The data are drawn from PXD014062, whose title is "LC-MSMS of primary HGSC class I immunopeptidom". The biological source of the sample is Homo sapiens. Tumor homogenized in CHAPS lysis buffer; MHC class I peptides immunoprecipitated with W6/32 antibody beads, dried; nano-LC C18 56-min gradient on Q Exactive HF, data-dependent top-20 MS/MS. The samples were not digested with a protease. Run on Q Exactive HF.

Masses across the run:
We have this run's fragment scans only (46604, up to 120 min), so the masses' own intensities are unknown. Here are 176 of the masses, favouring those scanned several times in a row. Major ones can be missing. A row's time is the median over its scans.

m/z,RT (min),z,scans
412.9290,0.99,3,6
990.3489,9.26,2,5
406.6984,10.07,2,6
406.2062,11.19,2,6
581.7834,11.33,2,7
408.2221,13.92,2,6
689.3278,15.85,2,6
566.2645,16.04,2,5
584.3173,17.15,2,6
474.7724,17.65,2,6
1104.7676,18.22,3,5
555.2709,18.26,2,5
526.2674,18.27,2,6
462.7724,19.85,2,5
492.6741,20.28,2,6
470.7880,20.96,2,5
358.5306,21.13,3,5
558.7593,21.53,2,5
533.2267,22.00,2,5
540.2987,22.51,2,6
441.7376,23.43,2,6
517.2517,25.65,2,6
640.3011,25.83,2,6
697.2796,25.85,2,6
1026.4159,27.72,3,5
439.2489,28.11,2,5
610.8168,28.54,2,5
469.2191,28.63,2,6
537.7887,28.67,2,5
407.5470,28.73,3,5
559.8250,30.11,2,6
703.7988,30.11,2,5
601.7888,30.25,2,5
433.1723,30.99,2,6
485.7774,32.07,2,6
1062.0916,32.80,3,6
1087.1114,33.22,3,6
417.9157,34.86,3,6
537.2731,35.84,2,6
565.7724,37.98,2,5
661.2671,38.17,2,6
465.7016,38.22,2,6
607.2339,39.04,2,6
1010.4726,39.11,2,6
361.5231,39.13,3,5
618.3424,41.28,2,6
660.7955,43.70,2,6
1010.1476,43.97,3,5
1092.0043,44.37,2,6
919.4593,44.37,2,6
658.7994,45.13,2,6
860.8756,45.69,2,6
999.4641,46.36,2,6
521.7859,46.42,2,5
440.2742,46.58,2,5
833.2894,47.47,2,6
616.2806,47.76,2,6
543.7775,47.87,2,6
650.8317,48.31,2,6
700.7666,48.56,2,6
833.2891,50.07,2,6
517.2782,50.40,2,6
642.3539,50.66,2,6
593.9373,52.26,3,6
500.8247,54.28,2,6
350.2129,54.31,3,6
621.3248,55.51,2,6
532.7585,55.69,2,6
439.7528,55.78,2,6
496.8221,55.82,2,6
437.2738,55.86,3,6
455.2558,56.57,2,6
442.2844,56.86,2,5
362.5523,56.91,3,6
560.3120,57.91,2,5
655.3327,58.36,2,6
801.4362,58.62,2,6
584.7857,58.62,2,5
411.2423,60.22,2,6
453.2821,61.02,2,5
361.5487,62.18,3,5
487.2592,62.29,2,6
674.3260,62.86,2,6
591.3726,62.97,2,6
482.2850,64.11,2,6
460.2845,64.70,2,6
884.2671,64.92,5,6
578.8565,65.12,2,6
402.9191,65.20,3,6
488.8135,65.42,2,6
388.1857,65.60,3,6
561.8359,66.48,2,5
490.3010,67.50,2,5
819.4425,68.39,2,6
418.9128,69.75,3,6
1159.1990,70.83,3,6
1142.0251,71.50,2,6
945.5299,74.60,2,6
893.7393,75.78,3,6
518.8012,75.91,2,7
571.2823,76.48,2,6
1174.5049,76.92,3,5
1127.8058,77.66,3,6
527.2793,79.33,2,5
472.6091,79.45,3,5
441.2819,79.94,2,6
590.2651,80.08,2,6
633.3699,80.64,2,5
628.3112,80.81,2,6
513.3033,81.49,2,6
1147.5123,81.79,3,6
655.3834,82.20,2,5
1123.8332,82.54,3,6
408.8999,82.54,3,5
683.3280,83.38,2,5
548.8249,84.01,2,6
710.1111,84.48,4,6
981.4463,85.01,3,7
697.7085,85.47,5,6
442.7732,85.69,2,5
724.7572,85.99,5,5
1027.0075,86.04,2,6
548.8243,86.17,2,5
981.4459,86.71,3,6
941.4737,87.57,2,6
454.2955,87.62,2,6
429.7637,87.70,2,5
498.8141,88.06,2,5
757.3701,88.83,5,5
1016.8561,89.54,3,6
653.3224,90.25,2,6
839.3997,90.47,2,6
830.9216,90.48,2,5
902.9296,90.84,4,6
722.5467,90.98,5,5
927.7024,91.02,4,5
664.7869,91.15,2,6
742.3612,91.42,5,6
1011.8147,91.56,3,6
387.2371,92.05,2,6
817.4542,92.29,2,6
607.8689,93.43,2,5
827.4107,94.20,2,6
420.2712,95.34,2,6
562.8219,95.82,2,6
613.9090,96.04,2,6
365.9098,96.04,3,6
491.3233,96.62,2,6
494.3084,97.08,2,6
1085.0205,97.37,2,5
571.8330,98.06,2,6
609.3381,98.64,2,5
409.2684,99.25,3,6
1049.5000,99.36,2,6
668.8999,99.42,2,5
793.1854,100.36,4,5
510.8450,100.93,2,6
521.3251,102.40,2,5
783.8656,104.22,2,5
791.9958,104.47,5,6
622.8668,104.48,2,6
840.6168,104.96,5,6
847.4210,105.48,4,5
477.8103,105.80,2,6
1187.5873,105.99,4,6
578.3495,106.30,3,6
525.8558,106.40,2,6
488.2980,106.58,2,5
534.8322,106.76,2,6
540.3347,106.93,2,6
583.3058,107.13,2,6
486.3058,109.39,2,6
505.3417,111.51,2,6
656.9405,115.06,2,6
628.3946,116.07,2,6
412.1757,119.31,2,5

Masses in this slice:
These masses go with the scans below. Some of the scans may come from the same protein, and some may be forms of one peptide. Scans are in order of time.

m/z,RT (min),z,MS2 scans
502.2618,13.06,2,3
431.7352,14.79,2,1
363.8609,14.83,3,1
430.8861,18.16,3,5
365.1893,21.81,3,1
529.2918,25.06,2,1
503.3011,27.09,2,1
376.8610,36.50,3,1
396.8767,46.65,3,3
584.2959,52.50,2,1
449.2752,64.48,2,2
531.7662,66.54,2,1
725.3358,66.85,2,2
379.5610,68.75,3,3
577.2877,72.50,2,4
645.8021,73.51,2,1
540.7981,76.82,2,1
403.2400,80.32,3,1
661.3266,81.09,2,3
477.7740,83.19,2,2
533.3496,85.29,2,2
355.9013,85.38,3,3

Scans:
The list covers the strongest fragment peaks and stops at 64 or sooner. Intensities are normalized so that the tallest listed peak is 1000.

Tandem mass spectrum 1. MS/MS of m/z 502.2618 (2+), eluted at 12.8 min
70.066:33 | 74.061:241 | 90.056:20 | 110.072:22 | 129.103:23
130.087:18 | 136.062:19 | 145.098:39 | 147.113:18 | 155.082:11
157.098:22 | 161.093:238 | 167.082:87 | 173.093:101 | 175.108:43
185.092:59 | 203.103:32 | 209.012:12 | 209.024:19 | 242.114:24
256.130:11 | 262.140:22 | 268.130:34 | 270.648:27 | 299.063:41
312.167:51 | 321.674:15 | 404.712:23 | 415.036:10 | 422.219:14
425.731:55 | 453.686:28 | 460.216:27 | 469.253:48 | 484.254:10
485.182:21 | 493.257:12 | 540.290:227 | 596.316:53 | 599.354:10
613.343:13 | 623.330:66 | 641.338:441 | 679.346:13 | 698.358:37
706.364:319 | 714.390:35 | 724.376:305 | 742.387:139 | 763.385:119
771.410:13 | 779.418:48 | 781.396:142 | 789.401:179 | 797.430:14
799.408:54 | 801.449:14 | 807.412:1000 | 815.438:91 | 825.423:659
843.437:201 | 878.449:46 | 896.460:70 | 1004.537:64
Peak labels: y1+ = 90.056, y2+ = 161.093, y3+ = 262.140, b5+ = 469.253, b6+ = 540.290, b6++ = 270.648, b7+ = 641.338, b8+ = 742.387, b9+ = 843.437, b9++ = 422.219, b7-H2O+ = 623.330, b7-H2O++ = 312.167, b8-H2O+ = 724.376, b9-H2O+ = 825.423, b10-H2O+ = 896.460, a7+ = 613.343, a8+ = 714.390, a9+ = 815.438, precursor-H2O++ = 493.257, internal AT-CO = 145.098, internal AT-H2O = 155.082, internal PS-CO = 157.098, internal PS-H2O = 167.082, internal AT = 173.093, internal TT-CO = 175.108, internal PS = 185.092, internal TT = 203.103, internal PSG = 242.114, Imm-P = 70.066, Imm-T = 74.061
Proposed peptides: {"RPSGAATTTAA": "99%"}
Source protein: E3 ubiquitin-protein ligase synoviolin (SYVN1, Q86TM6)

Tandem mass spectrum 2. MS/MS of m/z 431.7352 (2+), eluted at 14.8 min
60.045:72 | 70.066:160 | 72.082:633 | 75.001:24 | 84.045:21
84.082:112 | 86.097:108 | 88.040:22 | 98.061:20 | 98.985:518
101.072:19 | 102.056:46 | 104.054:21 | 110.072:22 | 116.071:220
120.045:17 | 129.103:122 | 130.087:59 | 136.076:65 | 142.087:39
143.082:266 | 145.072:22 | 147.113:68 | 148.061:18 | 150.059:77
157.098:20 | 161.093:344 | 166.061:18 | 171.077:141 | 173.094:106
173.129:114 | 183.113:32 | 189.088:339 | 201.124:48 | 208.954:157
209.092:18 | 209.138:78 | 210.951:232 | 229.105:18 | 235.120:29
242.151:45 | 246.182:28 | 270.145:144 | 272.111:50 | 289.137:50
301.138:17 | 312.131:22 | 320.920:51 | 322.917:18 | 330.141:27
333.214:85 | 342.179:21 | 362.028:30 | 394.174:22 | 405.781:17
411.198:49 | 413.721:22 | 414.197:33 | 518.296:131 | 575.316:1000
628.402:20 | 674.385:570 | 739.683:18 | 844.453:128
Peak labels: y1+ = 147.113, y2+ = 246.182, y3+ = 333.214, y5+ = 518.296, y6+ = 575.316, y7+ = 674.385, b2+ = 189.088, y1-H2O+ = 129.103, y1-NH3+ = 130.087, b2-H2O+ = 171.077, b3-H2O+ = 270.145, a1+ = 60.045, a2+ = 161.093, internal VG = 157.098, internal TV-CO = 173.129, internal TV-H2O = 183.113, internal TV = 201.124, internal GGQS = 330.141, internal VGGQ = 342.179, Imm-V = 72.082, Imm-Q-NH3 = 84.045, Imm-K-NH3 = 84.082, Imm-Q = 101.072
Proposed peptides: {"STVGGQSVK": "99%"}
Source protein: Remodeling and spacing factor 1 (RSF1, Q96T23)

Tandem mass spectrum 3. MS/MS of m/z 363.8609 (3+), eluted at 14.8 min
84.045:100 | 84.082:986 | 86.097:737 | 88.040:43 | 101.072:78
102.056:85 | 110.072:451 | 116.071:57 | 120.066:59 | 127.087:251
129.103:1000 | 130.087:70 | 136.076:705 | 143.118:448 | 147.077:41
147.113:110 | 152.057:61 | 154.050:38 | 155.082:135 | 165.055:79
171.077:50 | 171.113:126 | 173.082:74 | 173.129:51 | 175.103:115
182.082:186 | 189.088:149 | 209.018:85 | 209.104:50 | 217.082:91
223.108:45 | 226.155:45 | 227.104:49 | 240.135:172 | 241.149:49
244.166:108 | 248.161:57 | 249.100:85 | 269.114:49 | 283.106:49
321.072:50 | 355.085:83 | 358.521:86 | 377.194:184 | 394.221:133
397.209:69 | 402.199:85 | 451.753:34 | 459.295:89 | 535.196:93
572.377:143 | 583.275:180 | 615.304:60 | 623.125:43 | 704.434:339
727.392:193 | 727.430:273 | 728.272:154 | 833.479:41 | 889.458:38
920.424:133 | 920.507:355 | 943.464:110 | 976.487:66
Peak labels: y1+ = 182.082, y2+ = 269.114, y3+ = 397.209, y5+ = 583.275, b3+ = 394.221, y8-H2O+ = 943.464, b2-NH3+ = 240.135, b3-NH3+ = 377.194, internal GEKS = 402.199, Imm-E-H2O = 84.045, Imm-K-NH3 = 84.082, Imm-L/I = 86.097, Imm-Q = 101.072, Imm-E = 102.056, Imm-H = 110.072, Imm-Y = 136.076
Proposed peptides: {"KQHIGEKSY": "99%"}
Source protein: Zinc finger protein 776 (ZNF776, Q68DI1)

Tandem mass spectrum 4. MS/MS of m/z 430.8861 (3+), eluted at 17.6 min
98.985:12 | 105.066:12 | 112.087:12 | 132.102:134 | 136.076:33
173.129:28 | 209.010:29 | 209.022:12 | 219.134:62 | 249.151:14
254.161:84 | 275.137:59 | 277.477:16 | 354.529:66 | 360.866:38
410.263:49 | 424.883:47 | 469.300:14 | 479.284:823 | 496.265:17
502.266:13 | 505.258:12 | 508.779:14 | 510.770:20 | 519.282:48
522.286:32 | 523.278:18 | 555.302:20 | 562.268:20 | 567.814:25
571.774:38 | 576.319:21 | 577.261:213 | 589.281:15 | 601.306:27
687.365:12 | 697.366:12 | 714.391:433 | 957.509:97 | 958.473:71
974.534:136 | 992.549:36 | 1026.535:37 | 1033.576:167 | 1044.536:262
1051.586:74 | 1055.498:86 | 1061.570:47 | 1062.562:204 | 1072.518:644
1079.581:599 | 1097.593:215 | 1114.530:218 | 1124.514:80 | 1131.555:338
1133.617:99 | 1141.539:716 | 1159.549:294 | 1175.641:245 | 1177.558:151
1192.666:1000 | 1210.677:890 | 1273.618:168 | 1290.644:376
Peak labels: none made
Proposed peptides: no peptide assigned

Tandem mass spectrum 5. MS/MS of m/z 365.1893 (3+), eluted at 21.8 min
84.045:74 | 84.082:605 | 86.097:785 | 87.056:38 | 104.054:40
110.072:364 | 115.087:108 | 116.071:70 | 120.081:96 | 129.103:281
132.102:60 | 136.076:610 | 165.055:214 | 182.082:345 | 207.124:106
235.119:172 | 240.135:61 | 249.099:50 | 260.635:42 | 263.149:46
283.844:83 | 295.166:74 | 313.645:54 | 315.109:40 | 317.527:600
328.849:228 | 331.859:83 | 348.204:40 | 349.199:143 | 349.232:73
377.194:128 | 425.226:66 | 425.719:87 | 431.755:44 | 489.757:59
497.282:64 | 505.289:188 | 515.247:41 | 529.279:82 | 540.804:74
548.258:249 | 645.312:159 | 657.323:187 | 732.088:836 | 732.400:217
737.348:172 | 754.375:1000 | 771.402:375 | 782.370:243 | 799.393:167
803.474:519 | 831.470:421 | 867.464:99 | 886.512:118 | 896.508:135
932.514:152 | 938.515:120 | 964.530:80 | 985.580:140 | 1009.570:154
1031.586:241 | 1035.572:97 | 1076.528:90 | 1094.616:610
Peak labels: y1+ = 182.082, y2+ = 295.166, y4+ = 529.279, b7+ = 799.393, y5-NH3++ = 313.645, b2-NH3+ = 240.135, b3-NH3+ = 377.194, b5-NH3+ = 548.258, b6-NH3+ = 645.312, b7-NH3+ = 782.370, a7+ = 771.402, internal PHL = 348.204, Imm-Q-NH3 = 84.045, Imm-K-NH3 = 84.082, Imm-L/I = 86.097, Imm-N = 87.056, Imm-H = 110.072, Imm-Y = 136.076
Proposed peptides: {"KQHGNPHLY": "90%"}
Source protein: Ubiquitin carboxyl-terminal hydrolase 53 (USP53, Q70EK8)

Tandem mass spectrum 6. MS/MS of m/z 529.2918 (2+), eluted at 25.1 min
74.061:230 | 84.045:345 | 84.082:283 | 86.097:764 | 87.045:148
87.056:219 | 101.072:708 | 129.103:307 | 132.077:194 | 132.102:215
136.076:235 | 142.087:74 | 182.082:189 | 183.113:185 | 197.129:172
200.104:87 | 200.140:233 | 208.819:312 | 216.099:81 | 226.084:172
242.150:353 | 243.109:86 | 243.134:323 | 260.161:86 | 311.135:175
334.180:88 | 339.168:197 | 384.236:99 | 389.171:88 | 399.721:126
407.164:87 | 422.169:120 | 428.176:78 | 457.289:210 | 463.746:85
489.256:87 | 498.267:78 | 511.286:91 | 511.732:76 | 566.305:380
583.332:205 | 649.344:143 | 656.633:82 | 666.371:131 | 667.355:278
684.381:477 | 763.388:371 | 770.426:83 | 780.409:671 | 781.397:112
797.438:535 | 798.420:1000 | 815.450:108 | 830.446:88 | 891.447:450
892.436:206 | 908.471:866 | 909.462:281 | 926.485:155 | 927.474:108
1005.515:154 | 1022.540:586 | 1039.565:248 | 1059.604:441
Peak labels: y1+ = 132.102, y2+ = 260.161, y7+ = 830.446, b3+ = 384.236, b5+ = 583.332, b6+ = 684.381, b7+ = 798.420, b7++ = 399.721, b8+ = 926.485, b8++ = 463.746, y2-H2O+ = 242.150, y2-NH3+ = 243.134, b5-NH3+ = 566.305, b6-H2O+ = 666.371, b6-NH3+ = 667.355, b6-NH3++ = 334.180, b7-H2O+ = 780.409, b7-NH3+ = 781.397, b8-H2O+ = 908.471, b8-NH3+ = 909.462, a1+ = 101.072, a2+ = 200.140, a7+ = 770.426, internal QA = 200.104, internal TN = 216.099, internal NQ = 243.109, Imm-T = 74.061, Imm-Q-NH3 = 84.045, Imm-L/I = 86.097, Imm-N = 87.056
Proposed peptides: {"QVRQATNQI": "99%"}
Source protein: Puromycin-sensitive aminopeptidase-like protein (NPEPPSL1, A6NEC2) (or a close relative)

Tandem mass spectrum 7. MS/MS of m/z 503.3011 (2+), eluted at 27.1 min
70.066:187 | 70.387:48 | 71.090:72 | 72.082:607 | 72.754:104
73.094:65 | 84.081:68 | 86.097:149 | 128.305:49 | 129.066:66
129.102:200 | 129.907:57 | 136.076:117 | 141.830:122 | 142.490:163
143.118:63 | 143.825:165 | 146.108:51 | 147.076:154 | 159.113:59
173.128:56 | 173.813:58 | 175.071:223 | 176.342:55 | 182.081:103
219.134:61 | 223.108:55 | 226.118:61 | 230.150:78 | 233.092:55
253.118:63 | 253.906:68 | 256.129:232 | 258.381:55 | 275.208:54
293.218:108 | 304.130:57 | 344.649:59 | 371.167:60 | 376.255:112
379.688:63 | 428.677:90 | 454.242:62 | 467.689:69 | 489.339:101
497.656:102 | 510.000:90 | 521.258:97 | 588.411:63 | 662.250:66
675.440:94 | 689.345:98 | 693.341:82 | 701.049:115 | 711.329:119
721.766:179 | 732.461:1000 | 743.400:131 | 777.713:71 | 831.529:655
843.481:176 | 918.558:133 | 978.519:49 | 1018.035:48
Peak labels: y2+ = 275.208, y3+ = 376.255, y4+ = 489.339, y5+ = 588.411, y6+ = 675.440, y7+ = 732.461, y8+ = 831.529, y9+ = 918.558, b2+ = 175.071, y1-H2O+ = 129.102, b3-H2O+ = 256.129, a2+ = 147.076, internal TK = 230.150, Imm-V = 72.082, Imm-K-NH3 = 84.081, Imm-L/I = 86.097
Proposed peptides: {"SSVGSVITKK": "99%"}
Source protein: Tumor protein D52 (TPD52, P55327)

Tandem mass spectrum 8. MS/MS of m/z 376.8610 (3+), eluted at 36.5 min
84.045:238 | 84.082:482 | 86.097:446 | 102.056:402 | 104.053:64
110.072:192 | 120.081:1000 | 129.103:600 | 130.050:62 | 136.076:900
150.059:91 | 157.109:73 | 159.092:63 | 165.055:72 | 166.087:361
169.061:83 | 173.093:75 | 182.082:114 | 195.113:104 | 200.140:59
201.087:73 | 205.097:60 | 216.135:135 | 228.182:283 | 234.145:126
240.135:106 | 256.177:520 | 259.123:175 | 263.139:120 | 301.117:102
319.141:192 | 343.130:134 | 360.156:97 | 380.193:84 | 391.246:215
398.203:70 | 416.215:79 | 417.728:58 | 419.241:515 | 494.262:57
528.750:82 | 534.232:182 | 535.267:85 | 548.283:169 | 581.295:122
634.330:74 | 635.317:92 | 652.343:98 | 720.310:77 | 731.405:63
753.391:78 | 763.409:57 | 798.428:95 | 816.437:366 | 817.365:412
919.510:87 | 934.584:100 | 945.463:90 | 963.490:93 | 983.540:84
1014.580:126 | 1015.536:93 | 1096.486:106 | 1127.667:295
Peak labels: y1+ = 166.087, y4+ = 494.262, y5+ = 581.295, b2+ = 256.177, b3+ = 419.241, b4+ = 548.283, b5+ = 635.317, b6+ = 763.409, b7++ = 417.728, b8+ = 963.490, b7-H2O+ = 816.437, a2+ = 228.182, a3+ = 391.246, internal AE-CO = 173.093, internal KA = 200.140, internal AE = 201.087, internal SK = 216.135, internal VY = 263.139, internal ESKA = 416.215, Imm-E-H2O = 84.045, Imm-K-NH3 = 84.082, Imm-E = 102.056, Imm-F = 120.081, Imm-Y = 136.076
Proposed peptides: {"RVYESKAEF": "99%"}
Source protein: Clustered mitochondria protein homolog (CLUH, O75153)
Likely also present: GQKPWSQHY, 3+, precursor 377.52. Ions: y1+ = 182.082, y2+ = 319.141, y4+ = 534.232, y5+ = 720.310, y6+ = 817.365, y7+ = 945.463

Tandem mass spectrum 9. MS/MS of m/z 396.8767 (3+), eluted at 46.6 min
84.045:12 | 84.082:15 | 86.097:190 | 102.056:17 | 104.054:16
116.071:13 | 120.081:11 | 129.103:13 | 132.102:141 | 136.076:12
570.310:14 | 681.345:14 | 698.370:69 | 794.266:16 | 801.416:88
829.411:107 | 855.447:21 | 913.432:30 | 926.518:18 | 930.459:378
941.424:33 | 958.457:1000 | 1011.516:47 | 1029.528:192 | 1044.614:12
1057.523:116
Peak labels: y1+ = 132.102, b4+ = 570.310, b5+ = 698.370, b6+ = 829.411, b7+ = 958.457, b8+ = 1057.523, b5-NH3+ = 681.345, b7-NH3+ = 941.424, a6+ = 801.416, a7+ = 930.459, a8+ = 1029.528, Imm-E-H2O = 84.045, Imm-L/I = 86.097, Imm-E = 102.056, Imm-M = 104.054
Proposed peptides: {"RQREQMEVL": "99%"}
Source protein: Protein FAM50B (FAM50B, Q9Y247)

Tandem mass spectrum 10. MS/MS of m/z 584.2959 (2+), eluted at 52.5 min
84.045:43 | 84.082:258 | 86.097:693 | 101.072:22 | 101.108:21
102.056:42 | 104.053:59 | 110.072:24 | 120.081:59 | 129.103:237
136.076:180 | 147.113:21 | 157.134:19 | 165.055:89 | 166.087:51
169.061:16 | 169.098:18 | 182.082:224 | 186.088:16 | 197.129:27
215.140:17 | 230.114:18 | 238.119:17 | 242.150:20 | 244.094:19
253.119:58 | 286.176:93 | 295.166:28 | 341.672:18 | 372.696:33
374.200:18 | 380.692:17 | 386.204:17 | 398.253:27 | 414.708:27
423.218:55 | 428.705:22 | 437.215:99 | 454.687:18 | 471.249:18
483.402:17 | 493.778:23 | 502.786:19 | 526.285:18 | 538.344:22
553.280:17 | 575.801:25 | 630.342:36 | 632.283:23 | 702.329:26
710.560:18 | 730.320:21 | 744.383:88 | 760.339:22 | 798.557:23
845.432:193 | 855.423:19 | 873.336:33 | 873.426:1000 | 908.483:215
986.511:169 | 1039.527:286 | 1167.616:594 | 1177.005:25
Peak labels: y1+ = 182.082, y2+ = 295.166, b2+ = 242.150, b3+ = 398.253, b5+ = 630.342, b6+ = 744.383, b6++ = 372.696, b7+ = 873.426, b7++ = 437.215, b8+ = 986.511, b7-H2O+ = 855.423, b7-NH3++ = 428.705, a7+ = 845.432, internal NE = 244.094, Imm-E-H2O = 84.045, Imm-L/I = 86.097, Imm-Q = 101.072, Imm-E = 102.056, Imm-M = 104.053, Imm-Y = 136.076
Proposed peptides: {"LQRTMNEIY": "99%"}
Source protein: Clustered mitochondria protein homolog (CLUH, O75153)

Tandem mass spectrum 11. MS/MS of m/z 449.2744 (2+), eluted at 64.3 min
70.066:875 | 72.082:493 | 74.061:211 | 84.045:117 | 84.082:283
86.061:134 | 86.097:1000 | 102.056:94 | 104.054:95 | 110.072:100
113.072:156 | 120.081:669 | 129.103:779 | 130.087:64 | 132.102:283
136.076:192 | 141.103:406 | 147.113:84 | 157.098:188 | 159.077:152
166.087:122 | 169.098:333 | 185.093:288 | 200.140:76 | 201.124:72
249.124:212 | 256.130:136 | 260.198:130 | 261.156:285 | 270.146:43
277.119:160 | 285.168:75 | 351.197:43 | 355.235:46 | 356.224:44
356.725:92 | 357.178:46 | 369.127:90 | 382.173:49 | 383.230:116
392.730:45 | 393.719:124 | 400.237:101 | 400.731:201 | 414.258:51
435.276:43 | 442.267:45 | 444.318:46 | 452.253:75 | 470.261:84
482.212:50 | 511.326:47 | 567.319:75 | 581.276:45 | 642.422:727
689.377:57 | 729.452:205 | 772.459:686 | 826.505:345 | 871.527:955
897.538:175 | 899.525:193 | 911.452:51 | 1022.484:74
Peak labels: y1+ = 132.102, y2+ = 260.198, y4+ = 444.318, y6+ = 642.422, y7+ = 729.452, y8+ = 826.505, b2+ = 169.098, b3+ = 256.130, y7-H2O++ = 356.224, a2+ = 141.103, precursor+ = 897.538, internal PTA = 270.146, internal SPTA = 357.178, internal PTAL = 383.230, internal PTALK = 511.326, internal PSPTAL = 567.319, Imm-P = 70.066, Imm-T = 74.061, Imm-K-NH3 = 84.082, Imm-L/I = 86.097
Proposed peptides: {"APSPTALKL": "99%"}
Source protein: Enhancer of polycomb homolog 2 (EPC2, Q52LR7)

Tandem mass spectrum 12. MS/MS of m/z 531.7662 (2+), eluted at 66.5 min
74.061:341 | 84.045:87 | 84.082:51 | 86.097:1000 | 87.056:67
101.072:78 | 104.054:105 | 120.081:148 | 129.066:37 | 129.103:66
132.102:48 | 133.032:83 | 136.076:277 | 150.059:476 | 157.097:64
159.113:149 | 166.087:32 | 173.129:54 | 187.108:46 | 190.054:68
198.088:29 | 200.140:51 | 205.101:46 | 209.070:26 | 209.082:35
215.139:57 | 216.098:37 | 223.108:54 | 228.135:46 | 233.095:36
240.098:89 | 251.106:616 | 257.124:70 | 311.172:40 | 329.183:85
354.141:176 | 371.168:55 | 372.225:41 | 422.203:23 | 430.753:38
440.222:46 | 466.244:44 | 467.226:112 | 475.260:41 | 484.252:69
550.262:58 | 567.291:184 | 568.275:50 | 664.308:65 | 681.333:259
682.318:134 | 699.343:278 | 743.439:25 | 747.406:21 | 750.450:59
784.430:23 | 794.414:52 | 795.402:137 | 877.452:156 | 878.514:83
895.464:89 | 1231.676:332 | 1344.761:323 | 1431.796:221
Peak labels: y1+ = 150.059, y2+ = 251.106, b2+ = 257.124, b3+ = 371.168, b4+ = 484.252, b6+ = 699.343, y2-H2O+ = 233.095, b2-NH3+ = 240.098, b3-NH3+ = 354.141, b4-H2O+ = 466.244, b4-NH3+ = 467.226, b5-H2O+ = 567.291, b5-NH3+ = 568.275, b6-H2O+ = 681.333, b6-NH3+ = 682.318, b7-H2O+ = 794.414, b7-NH3+ = 795.402, b8-H2O+ = 895.464, a1+ = 101.072, internal TN-H2O = 198.088, internal NL-CO = 200.140, internal LT = 215.139, internal TN = 216.098, internal NL = 228.135, internal NLT-H2O = 311.172, internal NLT = 329.183, Imm-T = 74.061, Imm-Q-NH3 = 84.045, Imm-L/I = 86.097, Imm-N = 87.056, Imm-M = 104.054
Proposed peptides: {"QQNLTNITM": "99%"}
Source protein: Exocyst complex component 4 (EXOC4, Q96A65)

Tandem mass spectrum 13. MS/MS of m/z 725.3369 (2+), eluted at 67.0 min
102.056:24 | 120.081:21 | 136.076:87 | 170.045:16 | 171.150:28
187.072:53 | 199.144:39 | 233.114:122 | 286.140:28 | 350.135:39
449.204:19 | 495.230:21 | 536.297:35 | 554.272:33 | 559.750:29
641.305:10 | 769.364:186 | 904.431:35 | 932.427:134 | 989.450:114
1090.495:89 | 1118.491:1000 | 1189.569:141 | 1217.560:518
Peak labels: y2+ = 233.114, b4+ = 554.272, b5+ = 641.305, b6+ = 769.364, b7+ = 932.427, b8+ = 989.450, b8++ = 495.230, b9+ = 1118.491, b9++ = 559.750, b10+ = 1217.560, a7+ = 904.431, a9+ = 1090.495, a10+ = 1189.569, internal VV-CO = 171.150, internal GE = 187.072, internal VV = 199.144, internal GEV = 286.140, internal YGE = 350.135, internal YGEV = 449.204, Imm-E = 102.056, Imm-F = 120.081, Imm-Y = 136.076
Proposed peptides: {"RSYFSQYGEVVD": "99%"}
Source protein: DAZ-associated protein 1 (DAZAP1, Q96EP5)

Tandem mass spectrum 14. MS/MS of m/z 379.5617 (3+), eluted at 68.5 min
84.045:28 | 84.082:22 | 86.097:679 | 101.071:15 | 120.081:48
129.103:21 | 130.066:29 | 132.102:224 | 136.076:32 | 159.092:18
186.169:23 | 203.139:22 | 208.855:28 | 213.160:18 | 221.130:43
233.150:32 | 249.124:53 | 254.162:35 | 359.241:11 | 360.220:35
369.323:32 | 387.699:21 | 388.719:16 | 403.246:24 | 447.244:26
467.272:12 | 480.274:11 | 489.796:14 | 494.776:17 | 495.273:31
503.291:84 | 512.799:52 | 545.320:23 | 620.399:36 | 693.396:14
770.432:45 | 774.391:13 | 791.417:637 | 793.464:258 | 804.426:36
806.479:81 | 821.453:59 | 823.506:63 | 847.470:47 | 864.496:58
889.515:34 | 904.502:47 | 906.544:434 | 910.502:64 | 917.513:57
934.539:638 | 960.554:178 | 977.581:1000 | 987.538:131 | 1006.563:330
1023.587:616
Peak labels: y1+ = 132.102, y2+ = 203.139, y6+ = 770.432, y8+ = 1023.587, b5+ = 620.399, b6+ = 806.479, b7+ = 934.539, b8++ = 503.291, y8-NH3+ = 1006.563, b7-NH3+ = 917.513, b8-NH3++ = 494.776, a7+ = 906.544, internal PR = 254.162, internal PRPRW = 693.396, internal PRPRWQ = 821.453, Imm-Q-NH3 = 84.045, Imm-L/I = 86.097, Imm-Q = 101.071, Imm-W = 159.092
Proposed peptides: {"LPRPRWQAL": "99%"}
Source protein: DDB1- and CUL4-associated factor 8 (DCAF8, Q5TAQ9)

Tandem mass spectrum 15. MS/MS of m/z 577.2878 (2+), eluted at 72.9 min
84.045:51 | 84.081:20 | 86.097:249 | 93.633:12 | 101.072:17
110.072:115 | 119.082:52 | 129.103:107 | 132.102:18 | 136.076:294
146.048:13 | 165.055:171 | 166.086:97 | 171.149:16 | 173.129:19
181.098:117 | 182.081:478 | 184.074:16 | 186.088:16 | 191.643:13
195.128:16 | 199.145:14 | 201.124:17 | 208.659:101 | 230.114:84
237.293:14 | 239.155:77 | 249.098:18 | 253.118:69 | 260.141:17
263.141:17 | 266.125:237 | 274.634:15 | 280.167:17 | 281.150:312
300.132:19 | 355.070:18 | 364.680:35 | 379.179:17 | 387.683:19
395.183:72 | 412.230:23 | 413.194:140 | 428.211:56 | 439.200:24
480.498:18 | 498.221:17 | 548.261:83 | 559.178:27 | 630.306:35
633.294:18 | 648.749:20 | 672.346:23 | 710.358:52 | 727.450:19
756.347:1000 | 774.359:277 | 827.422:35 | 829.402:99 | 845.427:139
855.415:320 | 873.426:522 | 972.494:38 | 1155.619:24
Peak labels: y1+ = 182.081, y2+ = 281.150, b2+ = 266.125, b3+ = 413.194, b6+ = 774.359, b6++ = 387.683, b7+ = 873.426, b8+ = 972.494, y2-H2O+ = 263.141, b2-NH3+ = 249.098, b3-H2O+ = 395.183, b6-H2O+ = 756.347, b7-H2O+ = 855.415, b7-H2O++ = 428.211, a7+ = 845.427, internal VV-CO = 171.149, internal TV-CO = 173.129, internal VV = 199.145, internal TV = 201.124, internal QFY = 439.200, Imm-Q-NH3 = 84.045, Imm-Q = 101.072, Imm-H = 110.072, Imm-Y = 136.076
Proposed peptides: {"HQFYPTVVY": "99%"}
Source protein: E3 ubiquitin-protein ligase synoviolin (SYVN1, Q86TM6)

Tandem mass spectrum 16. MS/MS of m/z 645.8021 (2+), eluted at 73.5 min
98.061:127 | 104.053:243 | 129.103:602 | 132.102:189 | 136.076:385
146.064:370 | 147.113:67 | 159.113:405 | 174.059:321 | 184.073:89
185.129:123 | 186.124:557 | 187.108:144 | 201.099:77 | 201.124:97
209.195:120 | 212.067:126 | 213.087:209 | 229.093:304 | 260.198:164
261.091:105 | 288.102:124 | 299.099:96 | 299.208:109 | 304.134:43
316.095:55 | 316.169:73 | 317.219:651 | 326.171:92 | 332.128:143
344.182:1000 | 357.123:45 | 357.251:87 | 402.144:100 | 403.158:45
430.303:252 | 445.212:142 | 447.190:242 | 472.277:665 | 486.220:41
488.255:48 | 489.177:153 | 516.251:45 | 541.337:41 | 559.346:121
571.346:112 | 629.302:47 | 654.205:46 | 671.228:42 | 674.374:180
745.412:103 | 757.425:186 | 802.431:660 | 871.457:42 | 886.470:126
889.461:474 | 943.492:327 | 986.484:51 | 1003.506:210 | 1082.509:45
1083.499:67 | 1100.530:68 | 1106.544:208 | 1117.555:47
Peak labels: y1+ = 132.102, y2+ = 260.198, y3+ = 317.219, y4+ = 430.303, y5+ = 559.346, y6+ = 674.374, y7+ = 745.412, y8+ = 802.431, y9+ = 889.461, y10+ = 1003.506, y11+ = 1117.555, b1+ = 174.059, b2+ = 288.102, b3+ = 402.144, b4+ = 489.177, y3-H2O+ = 299.208, y5-H2O+ = 541.337, y9-H2O+ = 871.457, y10-NH3+ = 986.484, y11-NH3+ = 1100.530, a1+ = 146.064, Imm-M = 104.053
Proposed peptides: {"[Acetyl]-MNNSGADEIGKL": "99%"}
Source protein: DAZ-associated protein 1 (DAZAP1, Q96EP5)

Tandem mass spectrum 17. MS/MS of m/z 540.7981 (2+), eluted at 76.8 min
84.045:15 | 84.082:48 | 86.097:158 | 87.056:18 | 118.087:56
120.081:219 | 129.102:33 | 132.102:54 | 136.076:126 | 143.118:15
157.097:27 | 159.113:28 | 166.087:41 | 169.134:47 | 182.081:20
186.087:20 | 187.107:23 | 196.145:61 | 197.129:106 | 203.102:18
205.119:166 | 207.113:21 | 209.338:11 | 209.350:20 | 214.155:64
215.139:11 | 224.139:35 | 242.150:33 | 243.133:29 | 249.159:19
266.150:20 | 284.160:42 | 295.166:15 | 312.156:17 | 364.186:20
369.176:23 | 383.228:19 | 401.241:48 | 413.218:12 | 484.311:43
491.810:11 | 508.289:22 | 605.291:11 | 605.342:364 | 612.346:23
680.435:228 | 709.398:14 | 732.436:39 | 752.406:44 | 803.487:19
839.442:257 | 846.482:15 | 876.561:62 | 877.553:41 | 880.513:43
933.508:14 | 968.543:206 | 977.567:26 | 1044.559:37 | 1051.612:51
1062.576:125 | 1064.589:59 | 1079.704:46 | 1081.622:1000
Peak labels: y1+ = 182.081, y4+ = 508.289, y5+ = 605.342, y6+ = 752.406, y7+ = 839.442, b2+ = 242.150, b2-H2O+ = 224.139, b3-NH3+ = 312.156, a2+ = 214.155, Imm-Q-NH3 = 84.045, Imm-L/I = 86.097, Imm-F = 120.081, Imm-Y = 136.076
Proposed peptides: {"QLSFPVRAY": "90%"}
Source protein: Membrane-bound transcription factor site-2 protease (MBTPS2, O43462)
Likely also present: KLLEPVPVSV, 2+, precursor 540.84. Ions: y1+ = 118.087, y2+ = 205.119, y4+ = 401.241, b4+ = 484.311, b6+ = 680.435, b8+ = 876.561

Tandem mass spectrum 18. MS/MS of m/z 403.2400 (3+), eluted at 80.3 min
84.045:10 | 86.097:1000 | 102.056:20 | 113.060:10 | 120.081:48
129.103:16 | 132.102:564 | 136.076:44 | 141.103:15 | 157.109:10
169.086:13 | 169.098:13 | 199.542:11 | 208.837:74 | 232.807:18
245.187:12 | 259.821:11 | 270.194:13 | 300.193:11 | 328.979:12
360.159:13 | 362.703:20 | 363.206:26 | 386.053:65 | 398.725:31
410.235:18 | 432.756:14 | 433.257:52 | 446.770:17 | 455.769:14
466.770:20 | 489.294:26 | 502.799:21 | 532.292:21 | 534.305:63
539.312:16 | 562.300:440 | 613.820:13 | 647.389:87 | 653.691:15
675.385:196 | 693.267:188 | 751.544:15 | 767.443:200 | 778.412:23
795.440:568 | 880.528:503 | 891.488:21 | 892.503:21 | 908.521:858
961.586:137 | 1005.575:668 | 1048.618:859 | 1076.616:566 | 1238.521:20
Peak labels: y1+ = 132.102, y3+ = 300.193, b5++ = 362.703, b6+ = 795.440, b7+ = 908.521, b8+ = 1005.575, b9+ = 1076.616, b6-NH3+ = 778.412, b7-NH3+ = 891.488, a6+ = 767.443, a7+ = 880.528, a9+ = 1048.618, internal PA-CO = 141.103, internal PA = 169.098, Imm-Q-NH3 = 84.045, Imm-L/I = 86.097
Proposed peptides: {"RPRWQALPAL": "98%"}
Source protein: DDB1- and CUL4-associated factor 8 (DCAF8, Q5TAQ9)

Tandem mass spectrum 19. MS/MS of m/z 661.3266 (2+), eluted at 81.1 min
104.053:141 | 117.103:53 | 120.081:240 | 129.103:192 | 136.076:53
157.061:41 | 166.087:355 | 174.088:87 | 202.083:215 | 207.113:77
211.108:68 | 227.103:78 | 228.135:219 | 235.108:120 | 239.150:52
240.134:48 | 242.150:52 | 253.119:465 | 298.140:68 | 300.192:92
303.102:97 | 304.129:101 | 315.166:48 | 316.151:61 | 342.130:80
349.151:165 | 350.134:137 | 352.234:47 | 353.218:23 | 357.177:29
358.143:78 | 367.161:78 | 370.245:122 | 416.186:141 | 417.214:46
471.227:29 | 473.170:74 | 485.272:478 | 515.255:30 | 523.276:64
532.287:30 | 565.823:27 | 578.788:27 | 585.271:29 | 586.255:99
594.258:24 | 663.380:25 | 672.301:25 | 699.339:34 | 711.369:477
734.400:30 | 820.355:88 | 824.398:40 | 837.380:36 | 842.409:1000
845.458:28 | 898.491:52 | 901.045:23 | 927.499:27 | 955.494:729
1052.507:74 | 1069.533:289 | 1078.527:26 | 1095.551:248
Peak labels: y1+ = 166.087, y2+ = 253.119, y3+ = 367.161, y7+ = 837.380, b3+ = 370.245, b4+ = 485.272, b6+ = 711.369, b7+ = 842.409, b8+ = 955.494, b9+ = 1069.533, b10++ = 578.788, y2-H2O+ = 235.108, y3-H2O+ = 349.151, y3-NH3+ = 350.134, y5-NH3+ = 594.258, y7-NH3+ = 820.355, b2-H2O+ = 239.150, b2-NH3+ = 240.134, b3-H2O+ = 352.234, b3-NH3+ = 353.218, b7-H2O+ = 824.398, b9-NH3+ = 1052.507, a8+ = 927.499, internal NS-CO = 174.088, internal NS = 202.083, internal PE = 227.103, internal LN = 228.135, internal QI = 242.150, internal LNS = 315.166, internal DPE = 342.130, internal QID = 357.177, internal PEM = 358.143, internal PEML = 471.227, internal DPEM = 473.170, internal PEMLN = 585.271, internal PEMLNS = 672.301, Imm-M = 104.053, Imm-F = 120.081
Proposed peptides: {"KQIDPEMLNSF": "99%"}
Source protein: Enhancer of polycomb homolog 2 (EPC2, Q52LR7)

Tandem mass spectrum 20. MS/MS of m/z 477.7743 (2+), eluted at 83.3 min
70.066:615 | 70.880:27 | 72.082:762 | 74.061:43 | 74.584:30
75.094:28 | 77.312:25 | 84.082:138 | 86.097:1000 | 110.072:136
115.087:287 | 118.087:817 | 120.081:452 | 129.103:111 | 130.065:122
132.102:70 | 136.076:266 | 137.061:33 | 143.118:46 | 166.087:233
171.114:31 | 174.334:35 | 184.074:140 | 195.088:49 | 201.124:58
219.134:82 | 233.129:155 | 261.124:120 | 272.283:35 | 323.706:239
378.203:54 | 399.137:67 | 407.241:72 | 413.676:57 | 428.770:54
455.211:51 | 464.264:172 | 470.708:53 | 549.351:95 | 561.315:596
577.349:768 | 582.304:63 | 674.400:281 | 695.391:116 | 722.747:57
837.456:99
Peak labels: y1+ = 118.087, y3+ = 378.203, b2+ = 171.114, b4+ = 407.241, b5+ = 464.264, b6+ = 577.349, b7+ = 674.400, b8+ = 837.456, a2+ = 143.118, a6+ = 549.351, internal HG = 195.088, internal PY-CO = 233.129, internal PY = 261.124, Imm-P = 70.066, Imm-V = 72.082, Imm-L/I = 86.097, Imm-H = 110.072, Imm-Y = 136.076
Proposed peptides: {"GLVHGLPYV": "90%", "IHNVLPYV": "5%"}
Source protein: Ceramide glucosyltransferase (UGCG, Q16739)

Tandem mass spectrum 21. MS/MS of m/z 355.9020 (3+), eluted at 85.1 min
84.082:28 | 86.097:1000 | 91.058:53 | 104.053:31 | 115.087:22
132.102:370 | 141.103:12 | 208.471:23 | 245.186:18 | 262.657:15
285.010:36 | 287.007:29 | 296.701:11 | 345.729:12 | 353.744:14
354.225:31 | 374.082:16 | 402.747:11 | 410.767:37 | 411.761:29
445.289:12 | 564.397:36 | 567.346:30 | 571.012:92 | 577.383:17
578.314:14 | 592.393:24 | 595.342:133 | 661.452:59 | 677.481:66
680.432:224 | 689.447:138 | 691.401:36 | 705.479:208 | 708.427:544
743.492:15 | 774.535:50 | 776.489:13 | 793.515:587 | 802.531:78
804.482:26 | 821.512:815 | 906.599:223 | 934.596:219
Peak labels: y1+ = 132.102, y2+ = 245.186, b4++ = 262.657, b5+ = 595.342, b6+ = 708.427, b7+ = 821.512, b8+ = 934.596, b5-NH3+ = 578.314, b6-NH3+ = 691.401, b7-NH3+ = 804.482, b7-NH3++ = 402.747, a5+ = 567.346, a6+ = 680.432, a7+ = 793.515, a8+ = 906.599, Imm-L/I = 86.097
Proposed peptides: {"RPRNALLLL": "99%"}
Source protein: N-sulphoglucosamine sulphohydrolase (SGSH, P51688)

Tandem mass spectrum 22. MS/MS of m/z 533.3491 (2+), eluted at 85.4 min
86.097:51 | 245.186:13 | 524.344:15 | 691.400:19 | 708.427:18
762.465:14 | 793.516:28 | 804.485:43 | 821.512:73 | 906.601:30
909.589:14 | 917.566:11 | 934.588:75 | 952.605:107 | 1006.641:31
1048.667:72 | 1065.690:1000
Peak labels: y2+ = 245.186, y8+ = 909.589, b6+ = 708.427, b7+ = 821.512, b8+ = 934.588, b6-NH3+ = 691.400, b7-NH3+ = 804.485, b8-NH3+ = 917.566, a7+ = 793.516, a8+ = 906.601, precursor-H2O++ = 524.344, precursor+ = 1065.690, Imm-L/I = 86.097
Proposed peptides: {"RQRVPALLL": "75%", "RPRNALLLL": "15%"}

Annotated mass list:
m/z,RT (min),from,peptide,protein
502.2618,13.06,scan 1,RPSGAATTTAA,SYVN1
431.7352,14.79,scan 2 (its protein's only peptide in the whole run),STVGGQSVK,RSF1 (rests on one peptide)
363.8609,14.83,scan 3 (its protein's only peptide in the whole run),KQHIGEKSY,ZNF776 (rests on one peptide)
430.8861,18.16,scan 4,no label,-
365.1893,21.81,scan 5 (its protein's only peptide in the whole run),KQHGNPHLY,USP53 (rests on one peptide)
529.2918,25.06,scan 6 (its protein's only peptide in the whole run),QVRQATNQI,NPEPPSL1 (or a close relative) (rests on one peptide)
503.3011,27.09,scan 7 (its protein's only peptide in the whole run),SSVGSVITKK,TPD52 (rests on one peptide)
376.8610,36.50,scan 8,RVYESKAEF,CLUH
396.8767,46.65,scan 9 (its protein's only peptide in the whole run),RQREQMEVL,FAM50B (rests on one peptide)
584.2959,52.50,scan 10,LQRTMNEIY,CLUH
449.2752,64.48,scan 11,APSPTALKL,EPC2
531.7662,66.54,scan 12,QQNLTNITM,EXOC4
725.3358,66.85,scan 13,RSYFSQYGEVVD,DAZAP1
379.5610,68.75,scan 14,LPRPRWQAL,DCAF8
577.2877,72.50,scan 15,HQFYPTVVY,SYVN1
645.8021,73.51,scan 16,[Acetyl]-MNNSGADEIGKL,DAZAP1
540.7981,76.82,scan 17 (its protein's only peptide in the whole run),QLSFPVRAY,MBTPS2 (rests on one peptide)
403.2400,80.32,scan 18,RPRWQALPAL,DCAF8
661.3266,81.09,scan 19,KQIDPEMLNSF,EPC2
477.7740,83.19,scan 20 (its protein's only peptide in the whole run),GLVHGLPYV,UGCG (rests on one peptide)
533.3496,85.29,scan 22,RQRVPALLL (uncertain),-
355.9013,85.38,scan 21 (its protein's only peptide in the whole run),RPRNALLLL,SGSH (rests on one peptide)

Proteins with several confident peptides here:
- Scans 1 and 15: 2 peptides of E3 ubiquitin-protein ligase synoviolin (SYVN1, Q86TM6). These scans cover residues 27-35 and 416-426 of its 617 residues.
- Scans 8 and 10: 2 peptides of Clustered mitochondria protein homolog (CLUH, O75153). These scans cover residues 1154-1162 and 1204-1212 of its 1309 residues.
- Scans 11 and 19: 2 peptides of Enhancer of polycomb homolog 2 (EPC2, Q52LR7). These scans cover residues 474-484 and 752-760 of its 807 residues.
- Scans 13 and 16: 2 peptides of DAZ-associated protein 1 (DAZAP1, Q96EP5). These scans cover residues 1-12 and 27-38 of its 407 residues.
- Scans 14 and 18: 2 peptides of DDB1- and CUL4-associated factor 8 (DCAF8, Q5TAQ9). These scans cover residues 147-158 of its 597 residues.